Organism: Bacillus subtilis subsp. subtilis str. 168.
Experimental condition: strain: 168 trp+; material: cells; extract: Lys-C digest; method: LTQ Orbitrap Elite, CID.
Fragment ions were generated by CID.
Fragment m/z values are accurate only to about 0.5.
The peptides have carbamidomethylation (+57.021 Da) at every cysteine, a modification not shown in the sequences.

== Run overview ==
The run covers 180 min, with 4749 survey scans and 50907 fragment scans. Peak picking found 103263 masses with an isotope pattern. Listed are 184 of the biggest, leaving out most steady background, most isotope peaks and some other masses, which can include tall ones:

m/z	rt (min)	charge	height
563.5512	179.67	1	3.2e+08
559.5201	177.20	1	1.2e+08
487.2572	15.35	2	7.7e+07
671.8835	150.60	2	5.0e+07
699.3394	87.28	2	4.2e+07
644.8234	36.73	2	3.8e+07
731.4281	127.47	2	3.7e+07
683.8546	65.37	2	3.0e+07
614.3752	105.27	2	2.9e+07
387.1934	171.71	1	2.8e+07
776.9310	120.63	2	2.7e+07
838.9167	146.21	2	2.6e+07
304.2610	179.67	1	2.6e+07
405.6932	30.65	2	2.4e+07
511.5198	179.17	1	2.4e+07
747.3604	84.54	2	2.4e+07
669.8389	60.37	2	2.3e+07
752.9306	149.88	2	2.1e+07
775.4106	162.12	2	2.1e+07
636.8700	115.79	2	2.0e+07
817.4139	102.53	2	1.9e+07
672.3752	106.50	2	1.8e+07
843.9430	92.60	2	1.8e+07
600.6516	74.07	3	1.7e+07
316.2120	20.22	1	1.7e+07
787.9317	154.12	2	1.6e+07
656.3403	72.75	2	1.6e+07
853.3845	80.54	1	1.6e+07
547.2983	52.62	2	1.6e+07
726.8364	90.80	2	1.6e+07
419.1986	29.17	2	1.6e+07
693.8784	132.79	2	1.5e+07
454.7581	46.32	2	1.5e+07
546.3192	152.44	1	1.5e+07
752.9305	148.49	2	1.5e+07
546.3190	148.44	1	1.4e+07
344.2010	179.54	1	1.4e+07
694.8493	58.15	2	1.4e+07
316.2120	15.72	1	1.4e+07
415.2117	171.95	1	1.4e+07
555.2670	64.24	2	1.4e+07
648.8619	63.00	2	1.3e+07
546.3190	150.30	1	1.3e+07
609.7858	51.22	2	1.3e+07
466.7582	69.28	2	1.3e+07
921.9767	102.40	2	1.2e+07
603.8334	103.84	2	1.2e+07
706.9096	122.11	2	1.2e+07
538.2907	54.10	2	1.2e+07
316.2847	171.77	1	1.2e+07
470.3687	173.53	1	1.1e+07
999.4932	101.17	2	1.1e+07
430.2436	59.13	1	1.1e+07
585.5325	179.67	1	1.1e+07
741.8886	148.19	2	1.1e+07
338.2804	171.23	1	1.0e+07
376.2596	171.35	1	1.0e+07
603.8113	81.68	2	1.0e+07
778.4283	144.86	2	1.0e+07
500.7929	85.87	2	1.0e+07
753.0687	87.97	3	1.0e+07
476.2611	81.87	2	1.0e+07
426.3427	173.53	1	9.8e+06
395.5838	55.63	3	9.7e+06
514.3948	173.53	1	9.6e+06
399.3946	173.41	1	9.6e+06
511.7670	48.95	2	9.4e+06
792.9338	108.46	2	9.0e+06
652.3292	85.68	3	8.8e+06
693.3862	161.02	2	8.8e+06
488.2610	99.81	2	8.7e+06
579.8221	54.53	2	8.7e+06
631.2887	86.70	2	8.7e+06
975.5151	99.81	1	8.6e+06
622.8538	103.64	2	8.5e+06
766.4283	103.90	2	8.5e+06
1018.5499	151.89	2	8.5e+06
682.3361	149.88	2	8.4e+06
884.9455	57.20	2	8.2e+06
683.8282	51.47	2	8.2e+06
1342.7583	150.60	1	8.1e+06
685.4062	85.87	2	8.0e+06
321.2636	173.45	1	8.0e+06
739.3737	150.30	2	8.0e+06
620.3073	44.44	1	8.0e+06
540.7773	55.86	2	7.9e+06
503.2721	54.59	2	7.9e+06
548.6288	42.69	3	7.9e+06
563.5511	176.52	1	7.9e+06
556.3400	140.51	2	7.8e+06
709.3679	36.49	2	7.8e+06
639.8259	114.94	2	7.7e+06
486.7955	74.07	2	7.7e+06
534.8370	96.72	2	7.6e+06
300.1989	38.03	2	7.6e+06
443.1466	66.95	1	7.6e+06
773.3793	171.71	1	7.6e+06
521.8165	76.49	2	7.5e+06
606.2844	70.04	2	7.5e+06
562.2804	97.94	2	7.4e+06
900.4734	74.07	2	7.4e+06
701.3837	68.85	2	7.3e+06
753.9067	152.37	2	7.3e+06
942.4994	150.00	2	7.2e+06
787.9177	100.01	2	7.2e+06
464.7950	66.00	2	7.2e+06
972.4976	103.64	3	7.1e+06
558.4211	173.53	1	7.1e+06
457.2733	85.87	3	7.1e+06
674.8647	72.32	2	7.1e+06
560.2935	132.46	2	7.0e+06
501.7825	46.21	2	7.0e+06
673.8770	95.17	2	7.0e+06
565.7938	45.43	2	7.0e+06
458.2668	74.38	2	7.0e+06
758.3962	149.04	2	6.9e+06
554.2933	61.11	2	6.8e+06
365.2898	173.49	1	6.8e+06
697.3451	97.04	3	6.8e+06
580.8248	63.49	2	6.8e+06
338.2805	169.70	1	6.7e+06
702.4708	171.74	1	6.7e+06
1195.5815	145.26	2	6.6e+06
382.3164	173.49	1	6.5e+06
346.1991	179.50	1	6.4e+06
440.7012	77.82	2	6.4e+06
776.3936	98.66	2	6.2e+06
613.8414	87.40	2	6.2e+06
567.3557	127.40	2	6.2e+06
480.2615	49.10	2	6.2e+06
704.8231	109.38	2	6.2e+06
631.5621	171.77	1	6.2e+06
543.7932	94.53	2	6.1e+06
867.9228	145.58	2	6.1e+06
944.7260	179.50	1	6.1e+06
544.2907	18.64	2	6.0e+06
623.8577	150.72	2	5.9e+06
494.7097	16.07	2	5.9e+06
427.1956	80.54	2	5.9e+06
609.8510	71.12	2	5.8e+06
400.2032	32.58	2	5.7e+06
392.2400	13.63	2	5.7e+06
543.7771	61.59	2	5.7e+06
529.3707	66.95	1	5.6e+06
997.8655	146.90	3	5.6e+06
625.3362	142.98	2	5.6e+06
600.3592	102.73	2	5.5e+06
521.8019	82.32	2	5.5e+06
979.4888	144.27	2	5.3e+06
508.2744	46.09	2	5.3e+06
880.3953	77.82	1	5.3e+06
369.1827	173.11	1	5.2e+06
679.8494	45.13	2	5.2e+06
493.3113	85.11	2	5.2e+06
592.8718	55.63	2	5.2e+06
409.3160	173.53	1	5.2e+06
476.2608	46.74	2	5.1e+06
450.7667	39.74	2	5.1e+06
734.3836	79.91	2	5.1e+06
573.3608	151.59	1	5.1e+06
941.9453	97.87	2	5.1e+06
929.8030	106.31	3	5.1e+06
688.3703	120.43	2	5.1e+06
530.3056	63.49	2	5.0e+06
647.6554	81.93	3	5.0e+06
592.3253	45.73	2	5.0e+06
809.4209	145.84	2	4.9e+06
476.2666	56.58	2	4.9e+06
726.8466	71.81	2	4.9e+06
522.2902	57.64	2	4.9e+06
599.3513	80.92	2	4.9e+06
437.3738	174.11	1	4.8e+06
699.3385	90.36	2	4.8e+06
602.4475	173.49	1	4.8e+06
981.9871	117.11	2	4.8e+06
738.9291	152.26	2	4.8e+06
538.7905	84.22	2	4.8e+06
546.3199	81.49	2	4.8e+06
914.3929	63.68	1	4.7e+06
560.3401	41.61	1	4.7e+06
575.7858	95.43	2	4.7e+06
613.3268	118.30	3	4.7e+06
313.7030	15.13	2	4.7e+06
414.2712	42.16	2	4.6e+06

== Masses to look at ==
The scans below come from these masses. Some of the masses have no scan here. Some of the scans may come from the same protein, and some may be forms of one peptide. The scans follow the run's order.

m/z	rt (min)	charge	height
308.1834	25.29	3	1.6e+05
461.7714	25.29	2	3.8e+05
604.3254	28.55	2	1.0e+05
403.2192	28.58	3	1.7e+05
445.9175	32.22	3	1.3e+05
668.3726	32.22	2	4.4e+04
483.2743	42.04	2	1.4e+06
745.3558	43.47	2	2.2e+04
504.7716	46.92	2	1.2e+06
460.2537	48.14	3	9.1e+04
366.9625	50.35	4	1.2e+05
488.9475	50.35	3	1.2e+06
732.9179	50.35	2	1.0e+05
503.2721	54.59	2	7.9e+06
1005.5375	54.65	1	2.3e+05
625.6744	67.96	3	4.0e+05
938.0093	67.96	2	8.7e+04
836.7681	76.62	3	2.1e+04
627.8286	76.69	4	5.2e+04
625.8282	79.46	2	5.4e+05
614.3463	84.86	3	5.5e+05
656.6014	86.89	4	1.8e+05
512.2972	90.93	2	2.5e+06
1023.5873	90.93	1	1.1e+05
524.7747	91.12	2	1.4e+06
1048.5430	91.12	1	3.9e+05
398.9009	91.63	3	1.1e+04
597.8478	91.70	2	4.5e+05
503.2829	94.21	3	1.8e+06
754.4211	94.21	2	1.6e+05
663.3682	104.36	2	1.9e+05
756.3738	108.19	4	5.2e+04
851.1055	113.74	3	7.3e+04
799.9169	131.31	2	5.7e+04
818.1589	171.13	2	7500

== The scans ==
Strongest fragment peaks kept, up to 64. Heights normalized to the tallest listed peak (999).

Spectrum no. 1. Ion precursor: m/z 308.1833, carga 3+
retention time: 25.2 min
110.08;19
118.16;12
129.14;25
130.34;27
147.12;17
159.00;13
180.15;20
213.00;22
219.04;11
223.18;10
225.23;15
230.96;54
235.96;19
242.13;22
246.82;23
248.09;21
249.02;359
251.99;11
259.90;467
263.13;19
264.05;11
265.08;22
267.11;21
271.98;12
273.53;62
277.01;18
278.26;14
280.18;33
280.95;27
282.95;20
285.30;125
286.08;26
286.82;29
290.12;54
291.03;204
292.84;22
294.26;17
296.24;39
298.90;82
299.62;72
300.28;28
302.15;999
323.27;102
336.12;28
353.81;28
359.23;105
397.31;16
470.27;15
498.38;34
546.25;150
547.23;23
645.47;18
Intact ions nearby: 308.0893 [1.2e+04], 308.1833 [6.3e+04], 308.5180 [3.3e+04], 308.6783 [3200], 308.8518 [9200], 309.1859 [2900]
Peak identities: 259.90 y(2) | 285.30 y(5)²⁺ | 302.15 precursor-H2O³⁺ | 323.27 b(6)-H2O²⁺ | 359.23 y(3)
Call: ESHPLVLK [95%]
Protein: Putative phosphoesterase YjcG (yjcG, O31629)

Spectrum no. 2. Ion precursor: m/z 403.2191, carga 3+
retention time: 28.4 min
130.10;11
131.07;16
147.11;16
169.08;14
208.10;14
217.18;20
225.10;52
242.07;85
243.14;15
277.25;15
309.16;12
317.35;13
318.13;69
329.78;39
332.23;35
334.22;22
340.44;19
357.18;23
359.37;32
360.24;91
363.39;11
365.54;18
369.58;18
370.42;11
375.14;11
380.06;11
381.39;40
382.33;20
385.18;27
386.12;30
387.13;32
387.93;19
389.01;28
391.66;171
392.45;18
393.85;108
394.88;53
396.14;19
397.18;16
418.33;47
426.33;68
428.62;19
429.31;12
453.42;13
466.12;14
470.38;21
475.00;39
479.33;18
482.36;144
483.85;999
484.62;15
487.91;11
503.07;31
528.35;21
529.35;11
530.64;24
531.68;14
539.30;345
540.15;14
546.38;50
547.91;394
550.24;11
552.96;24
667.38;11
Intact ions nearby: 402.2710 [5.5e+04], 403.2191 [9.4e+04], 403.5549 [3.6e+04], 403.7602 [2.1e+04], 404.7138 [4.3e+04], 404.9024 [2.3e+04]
Peak identities: 225.10 b(2)-NH3 | 242.07 b(2) | 334.22 y(5)²⁺ | 357.18 b(3) | 426.33 y(7)²⁺ | 470.38 b(4) | 483.85 y(8)²⁺ | 547.91 y(9)²⁺
Call: LQDLANSYRK [99%]
Protein: Putative phosphoesterase YjcG (yjcG, O31629)

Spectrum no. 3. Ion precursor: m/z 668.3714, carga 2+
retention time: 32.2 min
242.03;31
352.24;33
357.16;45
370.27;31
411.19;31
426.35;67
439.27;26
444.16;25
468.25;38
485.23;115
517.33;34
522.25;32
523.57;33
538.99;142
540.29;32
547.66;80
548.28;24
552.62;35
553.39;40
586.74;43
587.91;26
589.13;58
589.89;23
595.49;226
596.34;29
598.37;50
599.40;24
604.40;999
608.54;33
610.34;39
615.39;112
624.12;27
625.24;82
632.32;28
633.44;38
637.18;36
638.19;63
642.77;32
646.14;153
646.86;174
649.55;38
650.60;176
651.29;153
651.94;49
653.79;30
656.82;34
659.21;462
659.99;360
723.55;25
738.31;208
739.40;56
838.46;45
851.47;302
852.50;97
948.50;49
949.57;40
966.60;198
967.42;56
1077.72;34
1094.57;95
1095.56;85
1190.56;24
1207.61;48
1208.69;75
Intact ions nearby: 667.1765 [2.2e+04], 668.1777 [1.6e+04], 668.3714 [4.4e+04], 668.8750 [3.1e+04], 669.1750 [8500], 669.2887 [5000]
Relative to scan 2, this peptide measures about 128.09 Da heavier. Shared peaks include scan 2's y(7)²⁺ and y(9)²⁺. Moved by the same mass: that scan's b(2) to 370.27 (b(3) here), b(3) to 485.23 (b(4) here), b(4) to 598.37 (b(5) here).
Peak identities: 352.24 b(3)-H2O | 370.27 b(3) | 426.35 y(7)²⁺ | 468.25 b(4)-NH3 | 485.23 b(4) | 538.99 y(9)-H2O²⁺ | 547.66 y(9)²⁺ | 553.39 y(4) | 595.49 b(10)²⁺ or y(10)-H2O²⁺ | 598.37 b(5) | 599.40 b(5) M+1 | 604.40 y(10)²⁺ | 651.29 b(6)-H2O | 659.21 precursor-H2O²⁺ | 738.31 y(6) | 739.40 y(6) M+1 | 851.47 y(7) | 948.50 y(8)-H2O | 966.60 y(8) | 967.42 y(8) M+1 | 1094.57 y(9) | 1190.56 y(10)-NH3 | 1207.61 y(10)
Call: KLQDLANSYRK [99%]
Protein: Putative phosphoesterase YjcG (yjcG, O31629)

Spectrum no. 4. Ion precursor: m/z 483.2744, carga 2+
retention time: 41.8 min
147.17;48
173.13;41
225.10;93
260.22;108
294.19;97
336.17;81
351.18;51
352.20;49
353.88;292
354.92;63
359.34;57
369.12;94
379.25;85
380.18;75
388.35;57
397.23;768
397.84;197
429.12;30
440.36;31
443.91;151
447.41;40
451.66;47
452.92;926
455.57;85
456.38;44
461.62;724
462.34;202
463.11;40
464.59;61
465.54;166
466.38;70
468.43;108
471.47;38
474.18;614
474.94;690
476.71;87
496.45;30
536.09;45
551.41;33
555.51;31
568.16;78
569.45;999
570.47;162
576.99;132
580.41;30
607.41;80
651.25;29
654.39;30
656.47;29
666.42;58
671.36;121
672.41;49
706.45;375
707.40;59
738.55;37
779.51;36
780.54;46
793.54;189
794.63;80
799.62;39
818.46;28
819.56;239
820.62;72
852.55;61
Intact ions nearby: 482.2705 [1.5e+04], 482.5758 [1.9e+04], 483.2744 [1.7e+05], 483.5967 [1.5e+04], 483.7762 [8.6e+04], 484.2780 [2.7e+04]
Peak identities: 147.17 y(1) | 173.13 b(1) | 260.22 y(2) or b(2) | 353.88 y(6)²⁺ or b(6)²⁺ | 359.34 y(3) | 369.12 a(3) | 379.25 b(3)-H2O | 397.23 b(3) | 474.18 precursor-H2O²⁺ | 551.41 y(5)-H2O | 569.45 y(5) | 570.47 y(5) M+1 | 607.41 b(5) | 706.45 y(6) or b(6) | 793.54 y(7) | 794.63 y(7) M+1 | 819.56 b(7) | 820.62 b(7) M+1
Call: [+43.0058]-ESHPLVLK [80%]
Protein: Putative phosphoesterase YjcG (yjcG, O31629), if the peptide is right

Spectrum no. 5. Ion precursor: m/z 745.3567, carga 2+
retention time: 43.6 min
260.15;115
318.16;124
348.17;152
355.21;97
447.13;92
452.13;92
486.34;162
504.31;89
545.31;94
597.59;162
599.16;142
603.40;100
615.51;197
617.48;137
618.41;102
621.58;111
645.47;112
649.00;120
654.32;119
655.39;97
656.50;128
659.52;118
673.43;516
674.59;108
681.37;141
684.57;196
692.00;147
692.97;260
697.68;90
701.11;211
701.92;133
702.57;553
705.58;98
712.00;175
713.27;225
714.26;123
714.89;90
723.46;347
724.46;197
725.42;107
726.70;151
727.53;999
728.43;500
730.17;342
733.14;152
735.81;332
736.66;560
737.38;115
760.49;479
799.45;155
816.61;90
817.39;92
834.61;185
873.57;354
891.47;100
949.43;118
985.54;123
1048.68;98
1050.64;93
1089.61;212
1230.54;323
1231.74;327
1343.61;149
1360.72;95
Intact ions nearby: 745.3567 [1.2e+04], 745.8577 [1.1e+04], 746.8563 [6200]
Peak identities: 545.31 y(10)²⁺ | 645.47 y(12)²⁺ | 673.43 y(6) | 674.59 y(6) M+1 | 736.66 precursor-H2O²⁺ | 760.49 y(7) | 799.45 b(8)-H2O | 817.39 b(8) | 873.57 y(8) | 985.54 y(9)-NH3 | 1089.61 y(10) | 1343.61 b(13)
Call: AEEASELSPESVNK [99%]
Protein: PTS system mannitol-specific EIICB component (mtlA, P42956)

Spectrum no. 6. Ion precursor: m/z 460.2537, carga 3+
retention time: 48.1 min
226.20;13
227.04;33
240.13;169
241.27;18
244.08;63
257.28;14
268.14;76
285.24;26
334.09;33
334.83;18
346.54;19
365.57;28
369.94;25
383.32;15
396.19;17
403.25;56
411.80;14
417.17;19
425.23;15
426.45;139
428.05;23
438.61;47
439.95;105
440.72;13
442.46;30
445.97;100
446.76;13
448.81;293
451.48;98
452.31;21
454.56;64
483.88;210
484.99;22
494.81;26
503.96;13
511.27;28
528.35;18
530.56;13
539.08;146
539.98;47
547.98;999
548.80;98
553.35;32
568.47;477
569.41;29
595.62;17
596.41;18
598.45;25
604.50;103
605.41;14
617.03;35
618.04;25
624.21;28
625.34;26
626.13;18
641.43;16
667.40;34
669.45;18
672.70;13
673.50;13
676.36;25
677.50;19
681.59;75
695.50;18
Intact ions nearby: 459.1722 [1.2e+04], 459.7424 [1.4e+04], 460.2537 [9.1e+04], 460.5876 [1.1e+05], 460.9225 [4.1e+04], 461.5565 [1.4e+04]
Peak identities: 369.94 y(6)²⁺ | 426.45 y(7)²⁺ | 483.88 y(8)²⁺ | 511.27 b(4)-NH3 | 539.08 b(9)²⁺ or y(9)-H2O²⁺ | 547.98 y(9)²⁺ | 553.35 y(4) | 604.50 y(10)²⁺ | 617.03 b(10)²⁺ | 667.40 y(5)
Call: K[+43.0058]LQDLANSYRK [50%] or [+43.0058]-KLQDLANSYRK [40%]
Protein: Putative phosphoesterase YjcG (yjcG, O31629)

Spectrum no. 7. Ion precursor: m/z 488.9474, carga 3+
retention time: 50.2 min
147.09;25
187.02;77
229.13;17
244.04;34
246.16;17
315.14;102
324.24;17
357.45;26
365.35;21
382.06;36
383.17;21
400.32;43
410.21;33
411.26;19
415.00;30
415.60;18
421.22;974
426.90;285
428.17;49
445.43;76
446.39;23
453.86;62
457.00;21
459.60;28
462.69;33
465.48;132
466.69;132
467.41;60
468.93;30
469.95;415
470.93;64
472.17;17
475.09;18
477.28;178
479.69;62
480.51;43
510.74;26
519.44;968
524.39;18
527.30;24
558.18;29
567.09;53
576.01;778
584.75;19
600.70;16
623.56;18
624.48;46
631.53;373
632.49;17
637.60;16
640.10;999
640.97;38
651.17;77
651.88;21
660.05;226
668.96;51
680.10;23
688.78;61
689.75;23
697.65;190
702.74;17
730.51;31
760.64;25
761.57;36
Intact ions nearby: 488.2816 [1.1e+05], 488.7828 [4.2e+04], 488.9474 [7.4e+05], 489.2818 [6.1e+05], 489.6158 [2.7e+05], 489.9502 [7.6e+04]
Peak identities: 147.09 y(1) | 187.02 b(2) | 315.14 b(3) | 410.21 b(4)-H2O | 428.17 b(4) | 465.48 y(12)³⁺ | 469.95 y(8)²⁺ | 519.44 y(9)²⁺ | 527.30 b(5) | 576.01 y(10)²⁺ | 624.48 b(11)²⁺ | 640.10 y(11)²⁺ | 660.05 b(12)²⁺ | 697.65 y(12)²⁺
Call: ADQLVSHLRNIAK [99%]
Protein: Putative phosphoesterase YjcG (yjcG, O31629)

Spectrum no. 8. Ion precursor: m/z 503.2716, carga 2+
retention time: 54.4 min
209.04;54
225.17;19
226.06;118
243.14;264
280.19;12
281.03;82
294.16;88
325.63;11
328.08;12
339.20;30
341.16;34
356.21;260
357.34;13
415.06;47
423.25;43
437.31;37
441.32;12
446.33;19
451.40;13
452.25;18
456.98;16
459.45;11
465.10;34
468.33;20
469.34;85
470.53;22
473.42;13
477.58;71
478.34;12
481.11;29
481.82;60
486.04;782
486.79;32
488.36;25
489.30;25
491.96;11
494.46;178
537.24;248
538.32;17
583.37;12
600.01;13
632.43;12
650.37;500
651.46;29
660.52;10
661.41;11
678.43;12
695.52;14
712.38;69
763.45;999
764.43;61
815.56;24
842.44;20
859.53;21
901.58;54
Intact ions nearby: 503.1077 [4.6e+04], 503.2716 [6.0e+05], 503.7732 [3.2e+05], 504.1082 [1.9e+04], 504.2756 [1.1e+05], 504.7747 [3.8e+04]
Peak identities: 226.06 b(2)-NH3 | 243.14 b(2) | 294.16 y(2) | 339.20 b(3)-NH3 | 356.21 b(3) | 357.34 b(3) M+1 | 423.25 y(3) | 437.31 y(7)-H2O²⁺ | 469.34 b(4) | 470.53 b(4) M+1 | 494.46 precursor-H2O²⁺ | 537.24 y(4) | 538.32 y(4) M+1 | 650.37 y(5) | 651.46 y(5) M+1 | 712.38 b(6) | 763.45 y(6) | 764.43 y(6) M+1 | 859.53 b(7)
Call: NQLINEFK [99%]
Protein: Small ribosomal subunit protein uS15 (rpsO, P21473)

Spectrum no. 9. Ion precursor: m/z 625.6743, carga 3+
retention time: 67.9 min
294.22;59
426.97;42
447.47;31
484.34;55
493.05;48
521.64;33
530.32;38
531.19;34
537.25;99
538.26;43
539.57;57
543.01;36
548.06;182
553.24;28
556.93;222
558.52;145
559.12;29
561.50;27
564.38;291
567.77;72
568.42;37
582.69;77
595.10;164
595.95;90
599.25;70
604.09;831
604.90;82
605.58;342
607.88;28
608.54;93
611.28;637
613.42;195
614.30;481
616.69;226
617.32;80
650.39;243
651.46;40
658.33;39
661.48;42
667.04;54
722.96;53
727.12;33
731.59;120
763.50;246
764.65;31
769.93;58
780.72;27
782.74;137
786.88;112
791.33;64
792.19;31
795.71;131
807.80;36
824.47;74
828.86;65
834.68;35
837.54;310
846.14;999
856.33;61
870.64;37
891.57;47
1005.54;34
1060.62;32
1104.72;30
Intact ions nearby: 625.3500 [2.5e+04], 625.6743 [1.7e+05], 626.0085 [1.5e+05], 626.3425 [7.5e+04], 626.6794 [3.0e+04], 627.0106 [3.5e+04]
Relative to scan 8, the neutral mass is about 869.47 Da heavier. Shared peaks include that scan's y(2), y(4), y(5) and y(6).
Peak identities: 294.22 y(2) | 537.25 y(4) | 538.26 y(4) M+1 | 548.06 b(9)-H2O²⁺ | 556.93 b(9)²⁺ | 564.38 y(13)³⁺ | 613.42 b(10)²⁺ | 650.39 y(5) | 651.46 y(5) M+1 | 667.04 y(10)²⁺ | 727.12 b(12)²⁺ | 731.59 y(11)²⁺ | 763.50 y(6) | 764.65 y(6) M+1 | 782.74 b(13)-H2O²⁺ | 795.71 y(12)²⁺ | 846.14 y(13)²⁺ | 870.64 b(7) | 891.57 y(7) | 1005.54 y(8)
Call: AITQERK[+43.0058]NQLINEFK [80%]
Protein: Small ribosomal subunit protein uS15 (rpsO, P21473), if the peptide is right

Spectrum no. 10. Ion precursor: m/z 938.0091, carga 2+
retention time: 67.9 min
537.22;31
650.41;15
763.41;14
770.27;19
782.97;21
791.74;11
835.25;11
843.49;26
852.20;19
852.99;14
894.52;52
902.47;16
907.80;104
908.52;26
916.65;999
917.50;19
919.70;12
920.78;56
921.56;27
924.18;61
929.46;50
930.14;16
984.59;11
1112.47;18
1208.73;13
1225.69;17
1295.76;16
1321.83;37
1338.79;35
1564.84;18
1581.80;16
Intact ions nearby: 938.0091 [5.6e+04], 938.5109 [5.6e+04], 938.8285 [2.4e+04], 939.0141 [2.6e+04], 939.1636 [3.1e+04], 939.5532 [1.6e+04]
Peak identities: 537.22 y(4) | 763.41 y(6) | 1225.69 b(10) | 1321.83 b(11)-NH3 | 1338.79 b(11) | 1564.84 b(13)-NH3 | 1581.80 b(13)
Call: AITQERK[+43.0058]NQLINEFK [30%] or [+43.0058]-AITQERKNQLINEFK [5%]
Protein: Small ribosomal subunit protein uS15 (rpsO, P21473), if the peptide is right

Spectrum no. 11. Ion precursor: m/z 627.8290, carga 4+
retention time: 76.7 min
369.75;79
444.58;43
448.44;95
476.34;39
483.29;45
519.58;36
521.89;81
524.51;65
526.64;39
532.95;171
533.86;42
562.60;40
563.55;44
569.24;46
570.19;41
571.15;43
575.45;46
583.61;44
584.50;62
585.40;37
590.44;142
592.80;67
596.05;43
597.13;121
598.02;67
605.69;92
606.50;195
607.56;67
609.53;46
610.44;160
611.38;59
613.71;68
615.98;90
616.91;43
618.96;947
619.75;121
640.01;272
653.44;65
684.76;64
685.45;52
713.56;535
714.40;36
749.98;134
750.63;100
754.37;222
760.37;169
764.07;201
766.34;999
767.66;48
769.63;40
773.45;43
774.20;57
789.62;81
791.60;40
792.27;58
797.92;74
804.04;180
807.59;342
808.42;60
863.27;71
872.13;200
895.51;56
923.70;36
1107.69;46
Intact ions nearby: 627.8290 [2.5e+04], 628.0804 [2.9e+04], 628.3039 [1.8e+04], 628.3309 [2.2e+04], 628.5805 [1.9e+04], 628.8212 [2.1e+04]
Peak identities: 448.44 b(8)²⁺ | 483.29 b(4) | 532.95 y(9)²⁺ or y(14)-H2O³⁺ | 590.44 y(10)²⁺ | 615.98 b(11)²⁺ | 640.01 y(11)²⁺ | 653.44 b(6) | 713.56 y(12)²⁺ | 764.07 y(13)²⁺ | 766.34 y(20)³⁺ or b(7) | 773.45 b(14)²⁺ | 789.62 y(6) | 804.04 y(21)³⁺ | 807.59 y(14)²⁺ | 872.13 y(15)²⁺ | 895.51 b(8)
Call: VLNRLGIESTFVDTSSREEVEK [99%]
Protein: Cystathionine gamma-lyase (mccB, O05394)

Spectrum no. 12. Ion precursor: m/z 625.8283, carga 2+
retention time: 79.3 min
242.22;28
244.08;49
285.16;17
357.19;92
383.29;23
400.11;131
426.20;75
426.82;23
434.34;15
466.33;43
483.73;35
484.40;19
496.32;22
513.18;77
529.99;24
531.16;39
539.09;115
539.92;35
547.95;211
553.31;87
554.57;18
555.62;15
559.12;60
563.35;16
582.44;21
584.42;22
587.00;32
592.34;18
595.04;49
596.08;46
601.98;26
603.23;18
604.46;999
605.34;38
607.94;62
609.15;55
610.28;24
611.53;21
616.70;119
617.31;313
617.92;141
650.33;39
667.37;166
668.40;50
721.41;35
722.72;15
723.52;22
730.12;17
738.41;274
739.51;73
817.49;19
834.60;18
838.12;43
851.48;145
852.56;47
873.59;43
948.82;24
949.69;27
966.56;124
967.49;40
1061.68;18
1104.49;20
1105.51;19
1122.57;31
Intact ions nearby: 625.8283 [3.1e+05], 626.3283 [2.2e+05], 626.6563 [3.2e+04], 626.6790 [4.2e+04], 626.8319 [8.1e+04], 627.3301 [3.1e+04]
Relative to scan 2, this peptide measures about 43.01 Da heavier. Shared peaks include that scan's y(7)²⁺, y(8)²⁺ and y(9)²⁺. Shifted by that mass: that scan's b(3) to 400.11, b(4) to 513.18.
Peak identities: 383.29 b(3)-NH3 | 400.11 b(3) | 426.20 y(7)²⁺ | 466.33 y(3) | 483.73 y(8)²⁺ | 496.32 b(4)-NH3 | 513.18 b(4) | 547.95 y(9)²⁺ | 553.31 y(4) | 584.42 b(5) | 617.31 precursor-H2O²⁺ | 650.33 y(5)-NH3 | 667.37 y(5) | 668.40 y(5) M+1 | 721.41 y(6)-NH3 | 738.41 y(6) | 739.51 y(6) M+1 | 851.48 y(7) | 852.56 y(7) M+1 | 966.56 y(8) | 967.49 y(8) M+1 | 1104.49 b(9)
Call: [+43.0058]-LQDLANSYRK [85%]
Protein: Putative phosphoesterase YjcG (yjcG, O31629)

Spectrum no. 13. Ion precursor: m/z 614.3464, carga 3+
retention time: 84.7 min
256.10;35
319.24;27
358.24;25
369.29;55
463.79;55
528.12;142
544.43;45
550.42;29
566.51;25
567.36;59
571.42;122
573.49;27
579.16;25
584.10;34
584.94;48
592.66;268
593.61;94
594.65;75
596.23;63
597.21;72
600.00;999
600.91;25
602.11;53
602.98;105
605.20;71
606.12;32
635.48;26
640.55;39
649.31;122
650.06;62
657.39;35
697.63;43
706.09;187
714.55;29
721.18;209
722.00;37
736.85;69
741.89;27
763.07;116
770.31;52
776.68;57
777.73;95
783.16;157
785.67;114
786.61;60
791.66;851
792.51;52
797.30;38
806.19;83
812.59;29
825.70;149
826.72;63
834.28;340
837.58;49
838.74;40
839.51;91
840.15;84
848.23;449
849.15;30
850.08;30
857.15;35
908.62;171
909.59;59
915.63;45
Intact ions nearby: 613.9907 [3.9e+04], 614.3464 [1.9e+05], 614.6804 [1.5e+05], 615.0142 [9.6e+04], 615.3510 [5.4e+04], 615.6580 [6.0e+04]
Peak identities: nothing assigned
Call: no confident match

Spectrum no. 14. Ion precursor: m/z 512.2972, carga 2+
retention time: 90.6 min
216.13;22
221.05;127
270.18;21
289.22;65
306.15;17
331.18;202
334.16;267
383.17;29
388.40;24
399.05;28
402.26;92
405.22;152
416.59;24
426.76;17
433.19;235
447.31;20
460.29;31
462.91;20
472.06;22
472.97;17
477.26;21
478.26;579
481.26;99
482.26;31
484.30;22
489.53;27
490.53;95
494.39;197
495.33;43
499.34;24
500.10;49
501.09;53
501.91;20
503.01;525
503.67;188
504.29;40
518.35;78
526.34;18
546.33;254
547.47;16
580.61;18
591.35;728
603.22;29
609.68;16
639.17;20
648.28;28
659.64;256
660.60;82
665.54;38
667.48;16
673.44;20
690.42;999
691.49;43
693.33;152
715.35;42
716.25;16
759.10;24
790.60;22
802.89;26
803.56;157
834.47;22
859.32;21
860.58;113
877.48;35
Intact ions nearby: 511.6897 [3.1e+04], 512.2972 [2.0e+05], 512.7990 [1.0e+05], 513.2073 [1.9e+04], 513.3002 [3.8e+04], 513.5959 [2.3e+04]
Peak identities: 216.13 y(2)-H2O | 221.05 b(2) | 306.15 a(3) | 331.18 y(3) | 334.16 b(3) | 402.26 y(7)²⁺ | 405.22 a(4) | 433.19 b(4) | 460.29 y(4)-H2O | 478.26 y(4) | 503.01 precursor-H2O²⁺ | 518.35 a(5) | 546.33 b(5) | 547.47 b(5) M+1 | 591.35 y(5) | 673.44 y(6)-NH3 | 690.42 y(6) | 691.49 y(6) M+1 | 693.33 b(6) | 803.56 y(7) | 860.58 y(8) | 877.48 b(8)
Call: YGIVLFPSK [99%]
Protein: Putative phosphoesterase YjcG (yjcG, O31629)

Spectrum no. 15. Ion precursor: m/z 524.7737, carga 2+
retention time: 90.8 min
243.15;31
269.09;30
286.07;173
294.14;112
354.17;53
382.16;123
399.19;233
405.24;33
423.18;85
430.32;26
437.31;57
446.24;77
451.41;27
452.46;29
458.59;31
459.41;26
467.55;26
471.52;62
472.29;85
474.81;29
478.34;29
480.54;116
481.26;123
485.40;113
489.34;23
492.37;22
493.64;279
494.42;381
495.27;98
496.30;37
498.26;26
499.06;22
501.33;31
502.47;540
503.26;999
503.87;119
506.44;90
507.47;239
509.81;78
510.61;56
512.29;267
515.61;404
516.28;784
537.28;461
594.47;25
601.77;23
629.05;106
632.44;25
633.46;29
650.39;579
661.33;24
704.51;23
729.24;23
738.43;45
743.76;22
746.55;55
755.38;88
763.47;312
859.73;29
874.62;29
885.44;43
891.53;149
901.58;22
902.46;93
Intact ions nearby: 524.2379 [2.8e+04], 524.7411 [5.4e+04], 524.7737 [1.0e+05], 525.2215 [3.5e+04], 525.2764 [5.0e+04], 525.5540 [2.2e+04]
Compared with scan 8, this peptide measures about 43.00 Da heavier. The peaks in common include scan 8's y(2), y(3), y(4), y(5) and y(6). Moved by the same mass: that scan's b(2) to 286.07, b(3) to 399.19, b(4) to 512.29, b(6) to 755.38, b(7) to 902.46.
Peak identities: 269.09 b(2)-NH3 | 286.07 b(2) | 294.14 y(2) | 382.16 b(3)-NH3 | 399.19 b(3) | 405.24 y(3)-H2O | 423.18 y(3) | 446.24 y(7)²⁺ | 512.29 b(4) | 515.61 precursor-H2O²⁺ | 537.28 y(4) | 632.44 y(5)-H2O | 650.39 y(5) | 738.43 b(6)-NH3 | 755.38 b(6) | 763.47 y(6) | 885.44 b(7)-NH3 | 891.53 y(7) | 902.46 b(7)
Call: [+43.0058]-NQLINEFK [90%]
Protein: Small ribosomal subunit protein uS15 (rpsO, P21473)

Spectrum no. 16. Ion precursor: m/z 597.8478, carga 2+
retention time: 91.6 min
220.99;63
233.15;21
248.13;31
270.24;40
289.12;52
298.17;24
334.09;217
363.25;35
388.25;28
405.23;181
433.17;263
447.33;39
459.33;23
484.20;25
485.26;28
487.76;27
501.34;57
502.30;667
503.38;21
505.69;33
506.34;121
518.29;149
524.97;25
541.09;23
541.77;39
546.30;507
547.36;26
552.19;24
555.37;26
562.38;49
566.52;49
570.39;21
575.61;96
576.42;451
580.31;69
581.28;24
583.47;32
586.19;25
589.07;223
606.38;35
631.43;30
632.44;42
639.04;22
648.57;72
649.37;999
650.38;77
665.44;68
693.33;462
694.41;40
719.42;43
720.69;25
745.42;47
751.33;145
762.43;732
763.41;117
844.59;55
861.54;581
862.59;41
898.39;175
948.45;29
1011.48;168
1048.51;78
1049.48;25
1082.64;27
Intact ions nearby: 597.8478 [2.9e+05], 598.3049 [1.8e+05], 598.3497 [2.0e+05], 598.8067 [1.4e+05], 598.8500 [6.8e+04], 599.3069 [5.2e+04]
Relative to scan 14, the neutral mass is about 171.10 Da heavier. Recurring here: that scan's b(2), b(3), b(4), b(5) and b(6). Shifted by that mass: scan 14's b(8) to 1048.51 (b(9) here), y(3) to 502.30 (y(4) here), y(4) to 649.37 (y(5) here), y(5) to 762.43 (y(6) here), y(6) to 861.54 (y(7) here).
Peak identities: 220.99 b(2) | 334.09 b(3) | 388.25 y(3)-NH3 | 405.23 y(3) | 433.17 b(4) | 484.20 y(4)-H2O | 485.26 y(4)-NH3 | 487.76 y(8)²⁺ | 502.30 y(4) | 503.38 y(4) M+1 | 518.29 a(5) | 546.30 b(5) | 547.36 b(5) M+1 | 589.07 precursor-H2O²⁺ | 631.43 y(5)-H2O | 649.37 y(5) | 650.38 y(5) M+1 | 693.33 b(6) | 694.41 b(6) M+1 | 745.42 y(6)-NH3 | 762.43 y(6) | 763.41 y(6) M+1 | 861.54 y(7) | 862.59 y(7) M+1 | 1048.51 b(9) | 1049.48 b(9) M+1
Call: YGIVLFPSK[+43.0058]K [90%]
Protein: Putative phosphoesterase YjcG (yjcG, O31629)

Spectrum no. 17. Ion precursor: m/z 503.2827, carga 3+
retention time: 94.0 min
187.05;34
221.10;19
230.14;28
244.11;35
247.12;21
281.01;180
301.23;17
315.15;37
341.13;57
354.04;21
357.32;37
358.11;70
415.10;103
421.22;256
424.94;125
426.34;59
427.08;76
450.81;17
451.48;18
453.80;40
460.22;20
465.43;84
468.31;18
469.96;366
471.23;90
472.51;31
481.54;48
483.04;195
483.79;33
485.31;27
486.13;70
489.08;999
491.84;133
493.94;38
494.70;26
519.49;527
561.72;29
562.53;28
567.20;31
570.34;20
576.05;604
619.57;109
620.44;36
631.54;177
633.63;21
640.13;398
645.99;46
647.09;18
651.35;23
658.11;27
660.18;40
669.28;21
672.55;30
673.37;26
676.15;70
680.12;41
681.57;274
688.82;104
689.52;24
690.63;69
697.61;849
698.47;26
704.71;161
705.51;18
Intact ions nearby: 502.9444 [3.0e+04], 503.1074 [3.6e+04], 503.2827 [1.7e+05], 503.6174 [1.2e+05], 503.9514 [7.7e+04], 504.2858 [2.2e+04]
Against scan 7, the neutral mass is about 43.01 Da heavier. The peaks in common include that scan's y(8)²⁺, y(9)²⁺, y(10)²⁺, y(11)²⁺, y(12)²⁺ and y(12)³⁺. Moved by the same mass, divided by the ion's charge: scan 7's b(2) to 230.14, b(3) to 358.11, b(4) to 471.23, b(5) to 570.34, b(12)²⁺ to 681.57.
Peak identities: 230.14 b(2) | 358.11 b(3) | 465.43 y(12)³⁺ | 469.96 y(8)²⁺ | 471.23 b(4) | 519.49 y(9)²⁺ | 570.34 b(5) | 576.05 y(10)²⁺ | 640.13 y(11)²⁺ | 681.57 b(12)²⁺ | 697.61 y(12)²⁺
Call: [+43.0058]-ADQLVSHLRNIAK [80%]
Protein: Putative phosphoesterase YjcG (yjcG, O31629), if the peptide is right

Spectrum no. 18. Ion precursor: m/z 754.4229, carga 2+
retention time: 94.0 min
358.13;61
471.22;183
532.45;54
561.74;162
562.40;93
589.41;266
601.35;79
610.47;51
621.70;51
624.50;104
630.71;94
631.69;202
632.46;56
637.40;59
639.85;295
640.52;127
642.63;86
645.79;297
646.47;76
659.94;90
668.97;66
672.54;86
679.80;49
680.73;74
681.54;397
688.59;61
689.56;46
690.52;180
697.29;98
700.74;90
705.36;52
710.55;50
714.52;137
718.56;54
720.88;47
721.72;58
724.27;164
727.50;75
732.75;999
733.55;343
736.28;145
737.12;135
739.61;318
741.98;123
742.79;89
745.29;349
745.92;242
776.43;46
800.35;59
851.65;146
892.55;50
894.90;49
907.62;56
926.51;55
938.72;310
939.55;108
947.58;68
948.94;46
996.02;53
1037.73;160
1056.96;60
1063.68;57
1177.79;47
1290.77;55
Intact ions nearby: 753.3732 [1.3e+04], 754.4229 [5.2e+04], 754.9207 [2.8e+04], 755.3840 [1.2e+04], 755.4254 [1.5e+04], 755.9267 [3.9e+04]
Compared with scan 7, this peptide measures about 43.01 Da heavier. Shifted by that mass, divided by the ion's charge: that scan's b(3) to 358.13, b(4) to 471.22, b(12)²⁺ to 681.54.
Peak identities: 358.13 b(3) | 471.22 b(4) | 589.41 b(10)²⁺ | 601.35 y(5) | 681.54 b(12)²⁺ | 714.52 y(6) | 745.29 precursor-H2O²⁺ | 776.43 b(7)-H2O | 851.65 y(7) | 907.62 b(8) | 938.72 y(8) | 939.55 y(8) M+1 | 1037.73 y(9) | 1063.68 b(9) | 1177.79 b(10) | 1290.77 b(11)
Call: [+43.0058]-ADQLVSHLRNIAK [85%]
Protein: Putative phosphoesterase YjcG (yjcG, O31629)

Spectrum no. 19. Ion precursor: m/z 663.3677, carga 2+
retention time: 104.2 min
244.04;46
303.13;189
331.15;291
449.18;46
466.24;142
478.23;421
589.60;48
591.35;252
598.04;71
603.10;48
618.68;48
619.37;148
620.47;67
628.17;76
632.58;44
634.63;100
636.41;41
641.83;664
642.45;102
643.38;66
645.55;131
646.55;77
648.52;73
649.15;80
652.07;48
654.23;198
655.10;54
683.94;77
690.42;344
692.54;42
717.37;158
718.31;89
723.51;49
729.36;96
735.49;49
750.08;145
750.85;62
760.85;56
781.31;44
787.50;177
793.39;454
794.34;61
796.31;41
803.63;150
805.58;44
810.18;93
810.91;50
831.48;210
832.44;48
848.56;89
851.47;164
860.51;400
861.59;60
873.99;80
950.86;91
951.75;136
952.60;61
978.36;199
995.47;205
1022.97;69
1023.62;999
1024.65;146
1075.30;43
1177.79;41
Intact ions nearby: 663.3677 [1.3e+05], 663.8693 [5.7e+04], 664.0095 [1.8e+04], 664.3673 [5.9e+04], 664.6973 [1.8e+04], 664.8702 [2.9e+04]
Compared with scan 14, the neutral mass is about 302.14 Da heavier. Recurring here: scan 14's y(3), y(4), y(5), y(6), y(7) and y(8). Shifted by that mass: that scan's b(3) to 636.41 (b(5) here), b(4) to 735.49 (b(6) here), b(5) to 848.56 (b(7) here), b(6) to 995.47 (b(8) here).
Peak identities: 303.13 b(2) | 331.15 y(3) | 449.18 b(3)-NH3 | 466.24 b(3) | 478.23 y(4) | 591.35 y(5) | 598.04 y(10)²⁺ | 619.37 b(5)-NH3 | 620.47 b(5)-NH3 M+1 | 636.41 b(5) | 654.23 precursor-H2O²⁺ | 690.42 y(6) | 717.37 b(6)-H2O | 735.49 b(6) | 803.63 y(7) | 831.48 b(7)-NH3 | 832.44 b(7)-NH3 M+1 | 848.56 b(7) | 860.51 y(8) | 861.59 y(8) M+1 | 995.47 b(8) | 1023.62 y(9) | 1024.65 y(9) M+1
Call: MK[+43.0058]YGIVLFPSK [90%]
Protein: Putative phosphoesterase YjcG (yjcG, O31629)

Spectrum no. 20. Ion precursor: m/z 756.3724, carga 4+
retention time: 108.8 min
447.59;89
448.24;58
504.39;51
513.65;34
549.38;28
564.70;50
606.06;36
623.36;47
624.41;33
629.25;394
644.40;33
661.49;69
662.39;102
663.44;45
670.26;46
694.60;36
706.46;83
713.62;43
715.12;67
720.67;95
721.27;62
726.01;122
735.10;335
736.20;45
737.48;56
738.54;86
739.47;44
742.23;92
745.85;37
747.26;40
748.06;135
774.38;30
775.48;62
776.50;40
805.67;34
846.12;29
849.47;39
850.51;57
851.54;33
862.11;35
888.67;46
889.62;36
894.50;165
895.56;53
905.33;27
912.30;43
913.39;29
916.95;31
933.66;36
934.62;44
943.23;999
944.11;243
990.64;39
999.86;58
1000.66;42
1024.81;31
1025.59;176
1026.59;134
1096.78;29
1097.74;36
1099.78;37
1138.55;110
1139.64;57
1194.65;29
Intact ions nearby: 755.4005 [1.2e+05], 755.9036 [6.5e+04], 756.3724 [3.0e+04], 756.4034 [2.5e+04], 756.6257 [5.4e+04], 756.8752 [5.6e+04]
Peak identities: 629.25 y(16)³⁺ | 644.40 b(5)-H2O | 662.39 b(5) | 663.44 b(5) M+1 | 735.10 b(12)²⁺ | 846.12 y(14)²⁺ | 943.23 y(16)²⁺ | 1025.59 b(8) | 1026.59 b(8) M+1 | 1099.78 y(19)²⁺ | 1138.55 b(9) | 1139.64 b(9) M+1
Call: [+43.0058]-RYDPSYSLIPPHLTLRASFECAEEK [80%]
Protein: Putative phosphoesterase YjcG (yjcG, O31629), if the peptide is right

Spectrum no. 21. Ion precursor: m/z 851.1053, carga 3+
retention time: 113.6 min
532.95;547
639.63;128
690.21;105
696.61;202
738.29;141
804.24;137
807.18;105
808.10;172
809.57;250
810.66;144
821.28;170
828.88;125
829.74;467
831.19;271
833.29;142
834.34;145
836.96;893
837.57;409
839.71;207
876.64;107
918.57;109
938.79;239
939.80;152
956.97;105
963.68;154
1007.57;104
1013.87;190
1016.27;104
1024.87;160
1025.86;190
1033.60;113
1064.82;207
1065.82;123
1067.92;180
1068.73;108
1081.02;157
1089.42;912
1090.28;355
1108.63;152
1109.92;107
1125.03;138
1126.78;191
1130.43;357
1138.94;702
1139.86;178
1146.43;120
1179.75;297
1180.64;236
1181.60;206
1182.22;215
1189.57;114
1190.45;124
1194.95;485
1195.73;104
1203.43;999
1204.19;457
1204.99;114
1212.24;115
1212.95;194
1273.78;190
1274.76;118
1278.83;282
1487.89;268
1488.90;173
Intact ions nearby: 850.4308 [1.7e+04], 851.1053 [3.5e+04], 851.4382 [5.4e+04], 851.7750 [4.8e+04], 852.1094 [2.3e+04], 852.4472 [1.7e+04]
Compared with scan 11, the neutral mass is about 43.01 Da heavier. Recurring here: that scan's y(21)³⁺. Moved by the same mass: scan 11's b(6) to 696.61, b(8) to 938.79.
Peak identities: 532.95 y(9)²⁺ or y(14)-H2O³⁺ | 639.63 b(5) | 696.61 b(6) | 804.24 y(21)³⁺ | 809.57 b(7) | 810.66 b(7) M+1 | 829.74 b(15)-H2O²⁺ | 876.64 y(7) | 938.79 b(8) | 939.80 b(8) M+1 | 963.68 y(8) | 1013.87 y(18)²⁺ | 1024.87 b(18)²⁺ | 1025.86 b(9) | 1064.82 y(9) | 1065.82 y(9) M+1 | 1089.42 b(19)²⁺ | 1126.78 b(10) | 1138.94 b(20)²⁺ | 1179.75 y(10) | 1180.64 y(10) M+1 | 1203.43 b(21)²⁺ | 1273.78 b(11) | 1274.76 b(11) M+1 | 1278.83 y(11) | 1487.89 b(13) | 1488.90 b(13) M+1
Call: [+43.0058]-VLNRLGIESTFVDTSSREEVEK [85%]
Protein: Cystathionine gamma-lyase (mccB, O05394)

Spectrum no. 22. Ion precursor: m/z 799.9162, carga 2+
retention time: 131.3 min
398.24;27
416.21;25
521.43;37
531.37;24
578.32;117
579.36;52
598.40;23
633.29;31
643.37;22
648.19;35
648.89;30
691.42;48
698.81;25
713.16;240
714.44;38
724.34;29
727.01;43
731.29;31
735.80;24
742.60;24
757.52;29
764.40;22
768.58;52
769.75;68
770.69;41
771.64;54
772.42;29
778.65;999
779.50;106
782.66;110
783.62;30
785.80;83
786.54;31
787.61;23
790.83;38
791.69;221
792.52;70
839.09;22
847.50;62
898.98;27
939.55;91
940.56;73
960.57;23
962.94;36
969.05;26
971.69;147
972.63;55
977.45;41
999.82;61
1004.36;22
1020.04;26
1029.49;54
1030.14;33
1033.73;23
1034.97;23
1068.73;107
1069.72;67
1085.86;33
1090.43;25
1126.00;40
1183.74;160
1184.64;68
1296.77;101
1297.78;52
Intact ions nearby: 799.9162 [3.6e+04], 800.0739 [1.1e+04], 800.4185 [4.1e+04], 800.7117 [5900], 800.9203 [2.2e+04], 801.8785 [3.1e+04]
Peak identities: 398.24 b(3)-H2O | 416.21 b(3) | 521.43 y(4) | 531.37 b(4) | 578.32 y(5) | 579.36 y(5) M+1 | 643.37 b(5)-NH3 | 691.42 y(6) | 713.16 y(12)²⁺ | 939.55 y(8) | 1068.73 y(9) | 1069.72 y(9) M+1 | 1183.74 y(10) | 1184.64 y(10) M+1 | 1296.77 y(11) | 1297.78 y(11) M+1
Call: [+43.0058]-MKLDEFTIGQVFK [85%]
Protein: Uncharacterized protein YdeM (ydeM, P96670)

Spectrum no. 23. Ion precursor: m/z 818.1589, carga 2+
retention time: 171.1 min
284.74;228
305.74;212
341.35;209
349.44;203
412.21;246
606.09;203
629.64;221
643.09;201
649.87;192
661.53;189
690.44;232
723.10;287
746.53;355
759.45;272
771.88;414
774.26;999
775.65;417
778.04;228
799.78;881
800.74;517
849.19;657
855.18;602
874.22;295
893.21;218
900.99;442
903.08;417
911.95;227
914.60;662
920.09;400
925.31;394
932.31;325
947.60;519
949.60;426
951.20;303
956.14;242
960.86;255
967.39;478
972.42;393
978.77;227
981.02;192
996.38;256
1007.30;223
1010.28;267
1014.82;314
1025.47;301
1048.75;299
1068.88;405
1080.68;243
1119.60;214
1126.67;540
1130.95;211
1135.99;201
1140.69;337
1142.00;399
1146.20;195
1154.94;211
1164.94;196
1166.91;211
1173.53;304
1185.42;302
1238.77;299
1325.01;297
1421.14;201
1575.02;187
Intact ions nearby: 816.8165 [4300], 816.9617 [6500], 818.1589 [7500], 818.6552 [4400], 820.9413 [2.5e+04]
Peak identities: nothing assigned
Call: not identified

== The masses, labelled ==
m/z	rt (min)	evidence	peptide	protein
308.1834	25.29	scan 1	ESHPLVLK	yjcG
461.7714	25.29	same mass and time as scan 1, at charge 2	ESHPLVLK	yjcG
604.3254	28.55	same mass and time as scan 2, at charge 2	LQDLANSYRK	yjcG
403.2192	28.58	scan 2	LQDLANSYRK	yjcG
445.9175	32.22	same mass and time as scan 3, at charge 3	KLQDLANSYRK	yjcG
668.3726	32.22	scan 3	KLQDLANSYRK	yjcG
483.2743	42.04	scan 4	[+43.0058]-ESHPLVLK (uncertain)	yjcG, if the peptide is right
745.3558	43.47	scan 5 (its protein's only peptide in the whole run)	AEEASELSPESVNK	mtlA (rests on one peptide)
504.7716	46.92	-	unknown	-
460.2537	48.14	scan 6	K[+43.0058]LQDLANSYRK (site uncertain)	yjcG
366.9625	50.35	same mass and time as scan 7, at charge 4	ADQLVSHLRNIAK	yjcG
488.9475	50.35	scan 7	ADQLVSHLRNIAK	yjcG
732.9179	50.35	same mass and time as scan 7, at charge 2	ADQLVSHLRNIAK	yjcG
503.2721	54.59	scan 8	NQLINEFK	rpsO
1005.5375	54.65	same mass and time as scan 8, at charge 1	NQLINEFK	rpsO
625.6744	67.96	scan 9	AITQERK[+43.0058]NQLINEFK (uncertain)	rpsO, if the peptide is right
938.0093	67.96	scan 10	AITQERK[+43.0058]NQLINEFK (only a guess)	rpsO, if the peptide is right
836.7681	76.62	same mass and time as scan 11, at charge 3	VLNRLGIESTFVDTSSREEVEK	mccB
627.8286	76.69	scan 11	VLNRLGIESTFVDTSSREEVEK	mccB
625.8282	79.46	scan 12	[+43.0058]-LQDLANSYRK	yjcG
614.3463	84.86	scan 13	unknown	-
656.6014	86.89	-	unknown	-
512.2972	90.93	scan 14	YGIVLFPSK	yjcG
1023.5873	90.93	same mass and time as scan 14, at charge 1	YGIVLFPSK	yjcG
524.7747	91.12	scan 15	[+43.0058]-NQLINEFK	rpsO
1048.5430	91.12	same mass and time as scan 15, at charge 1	[+43.0058]-NQLINEFK	rpsO
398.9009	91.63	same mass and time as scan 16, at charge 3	YGIVLFPSK[+43.0058]K	yjcG
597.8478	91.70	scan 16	YGIVLFPSK[+43.0058]K	yjcG
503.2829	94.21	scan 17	[+43.0058]-ADQLVSHLRNIAK (uncertain)	yjcG, if the peptide is right
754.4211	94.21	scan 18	[+43.0058]-ADQLVSHLRNIAK	yjcG
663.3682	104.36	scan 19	MK[+43.0058]YGIVLFPSK	yjcG
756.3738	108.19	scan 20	[+43.0058]-RYDPSYSLIPPHLTLRASFECAEEK (uncertain)	yjcG, if the peptide is right
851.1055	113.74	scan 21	[+43.0058]-VLNRLGIESTFVDTSSREEVEK	mccB
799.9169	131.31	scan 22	[+43.0058]-MKLDEFTIGQVFK	ydeM
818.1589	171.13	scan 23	unknown	-

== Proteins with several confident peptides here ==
- Scans 1, 2, 3, 6, 7, 12, 14, 16, 18 and 19: 7 peptides of Putative phosphoesterase YjcG (yjcG, O31629). These scans cover residues 1-22 and 48-68 of its 171 residues. Scans 4, 17 and 20 may belong here too.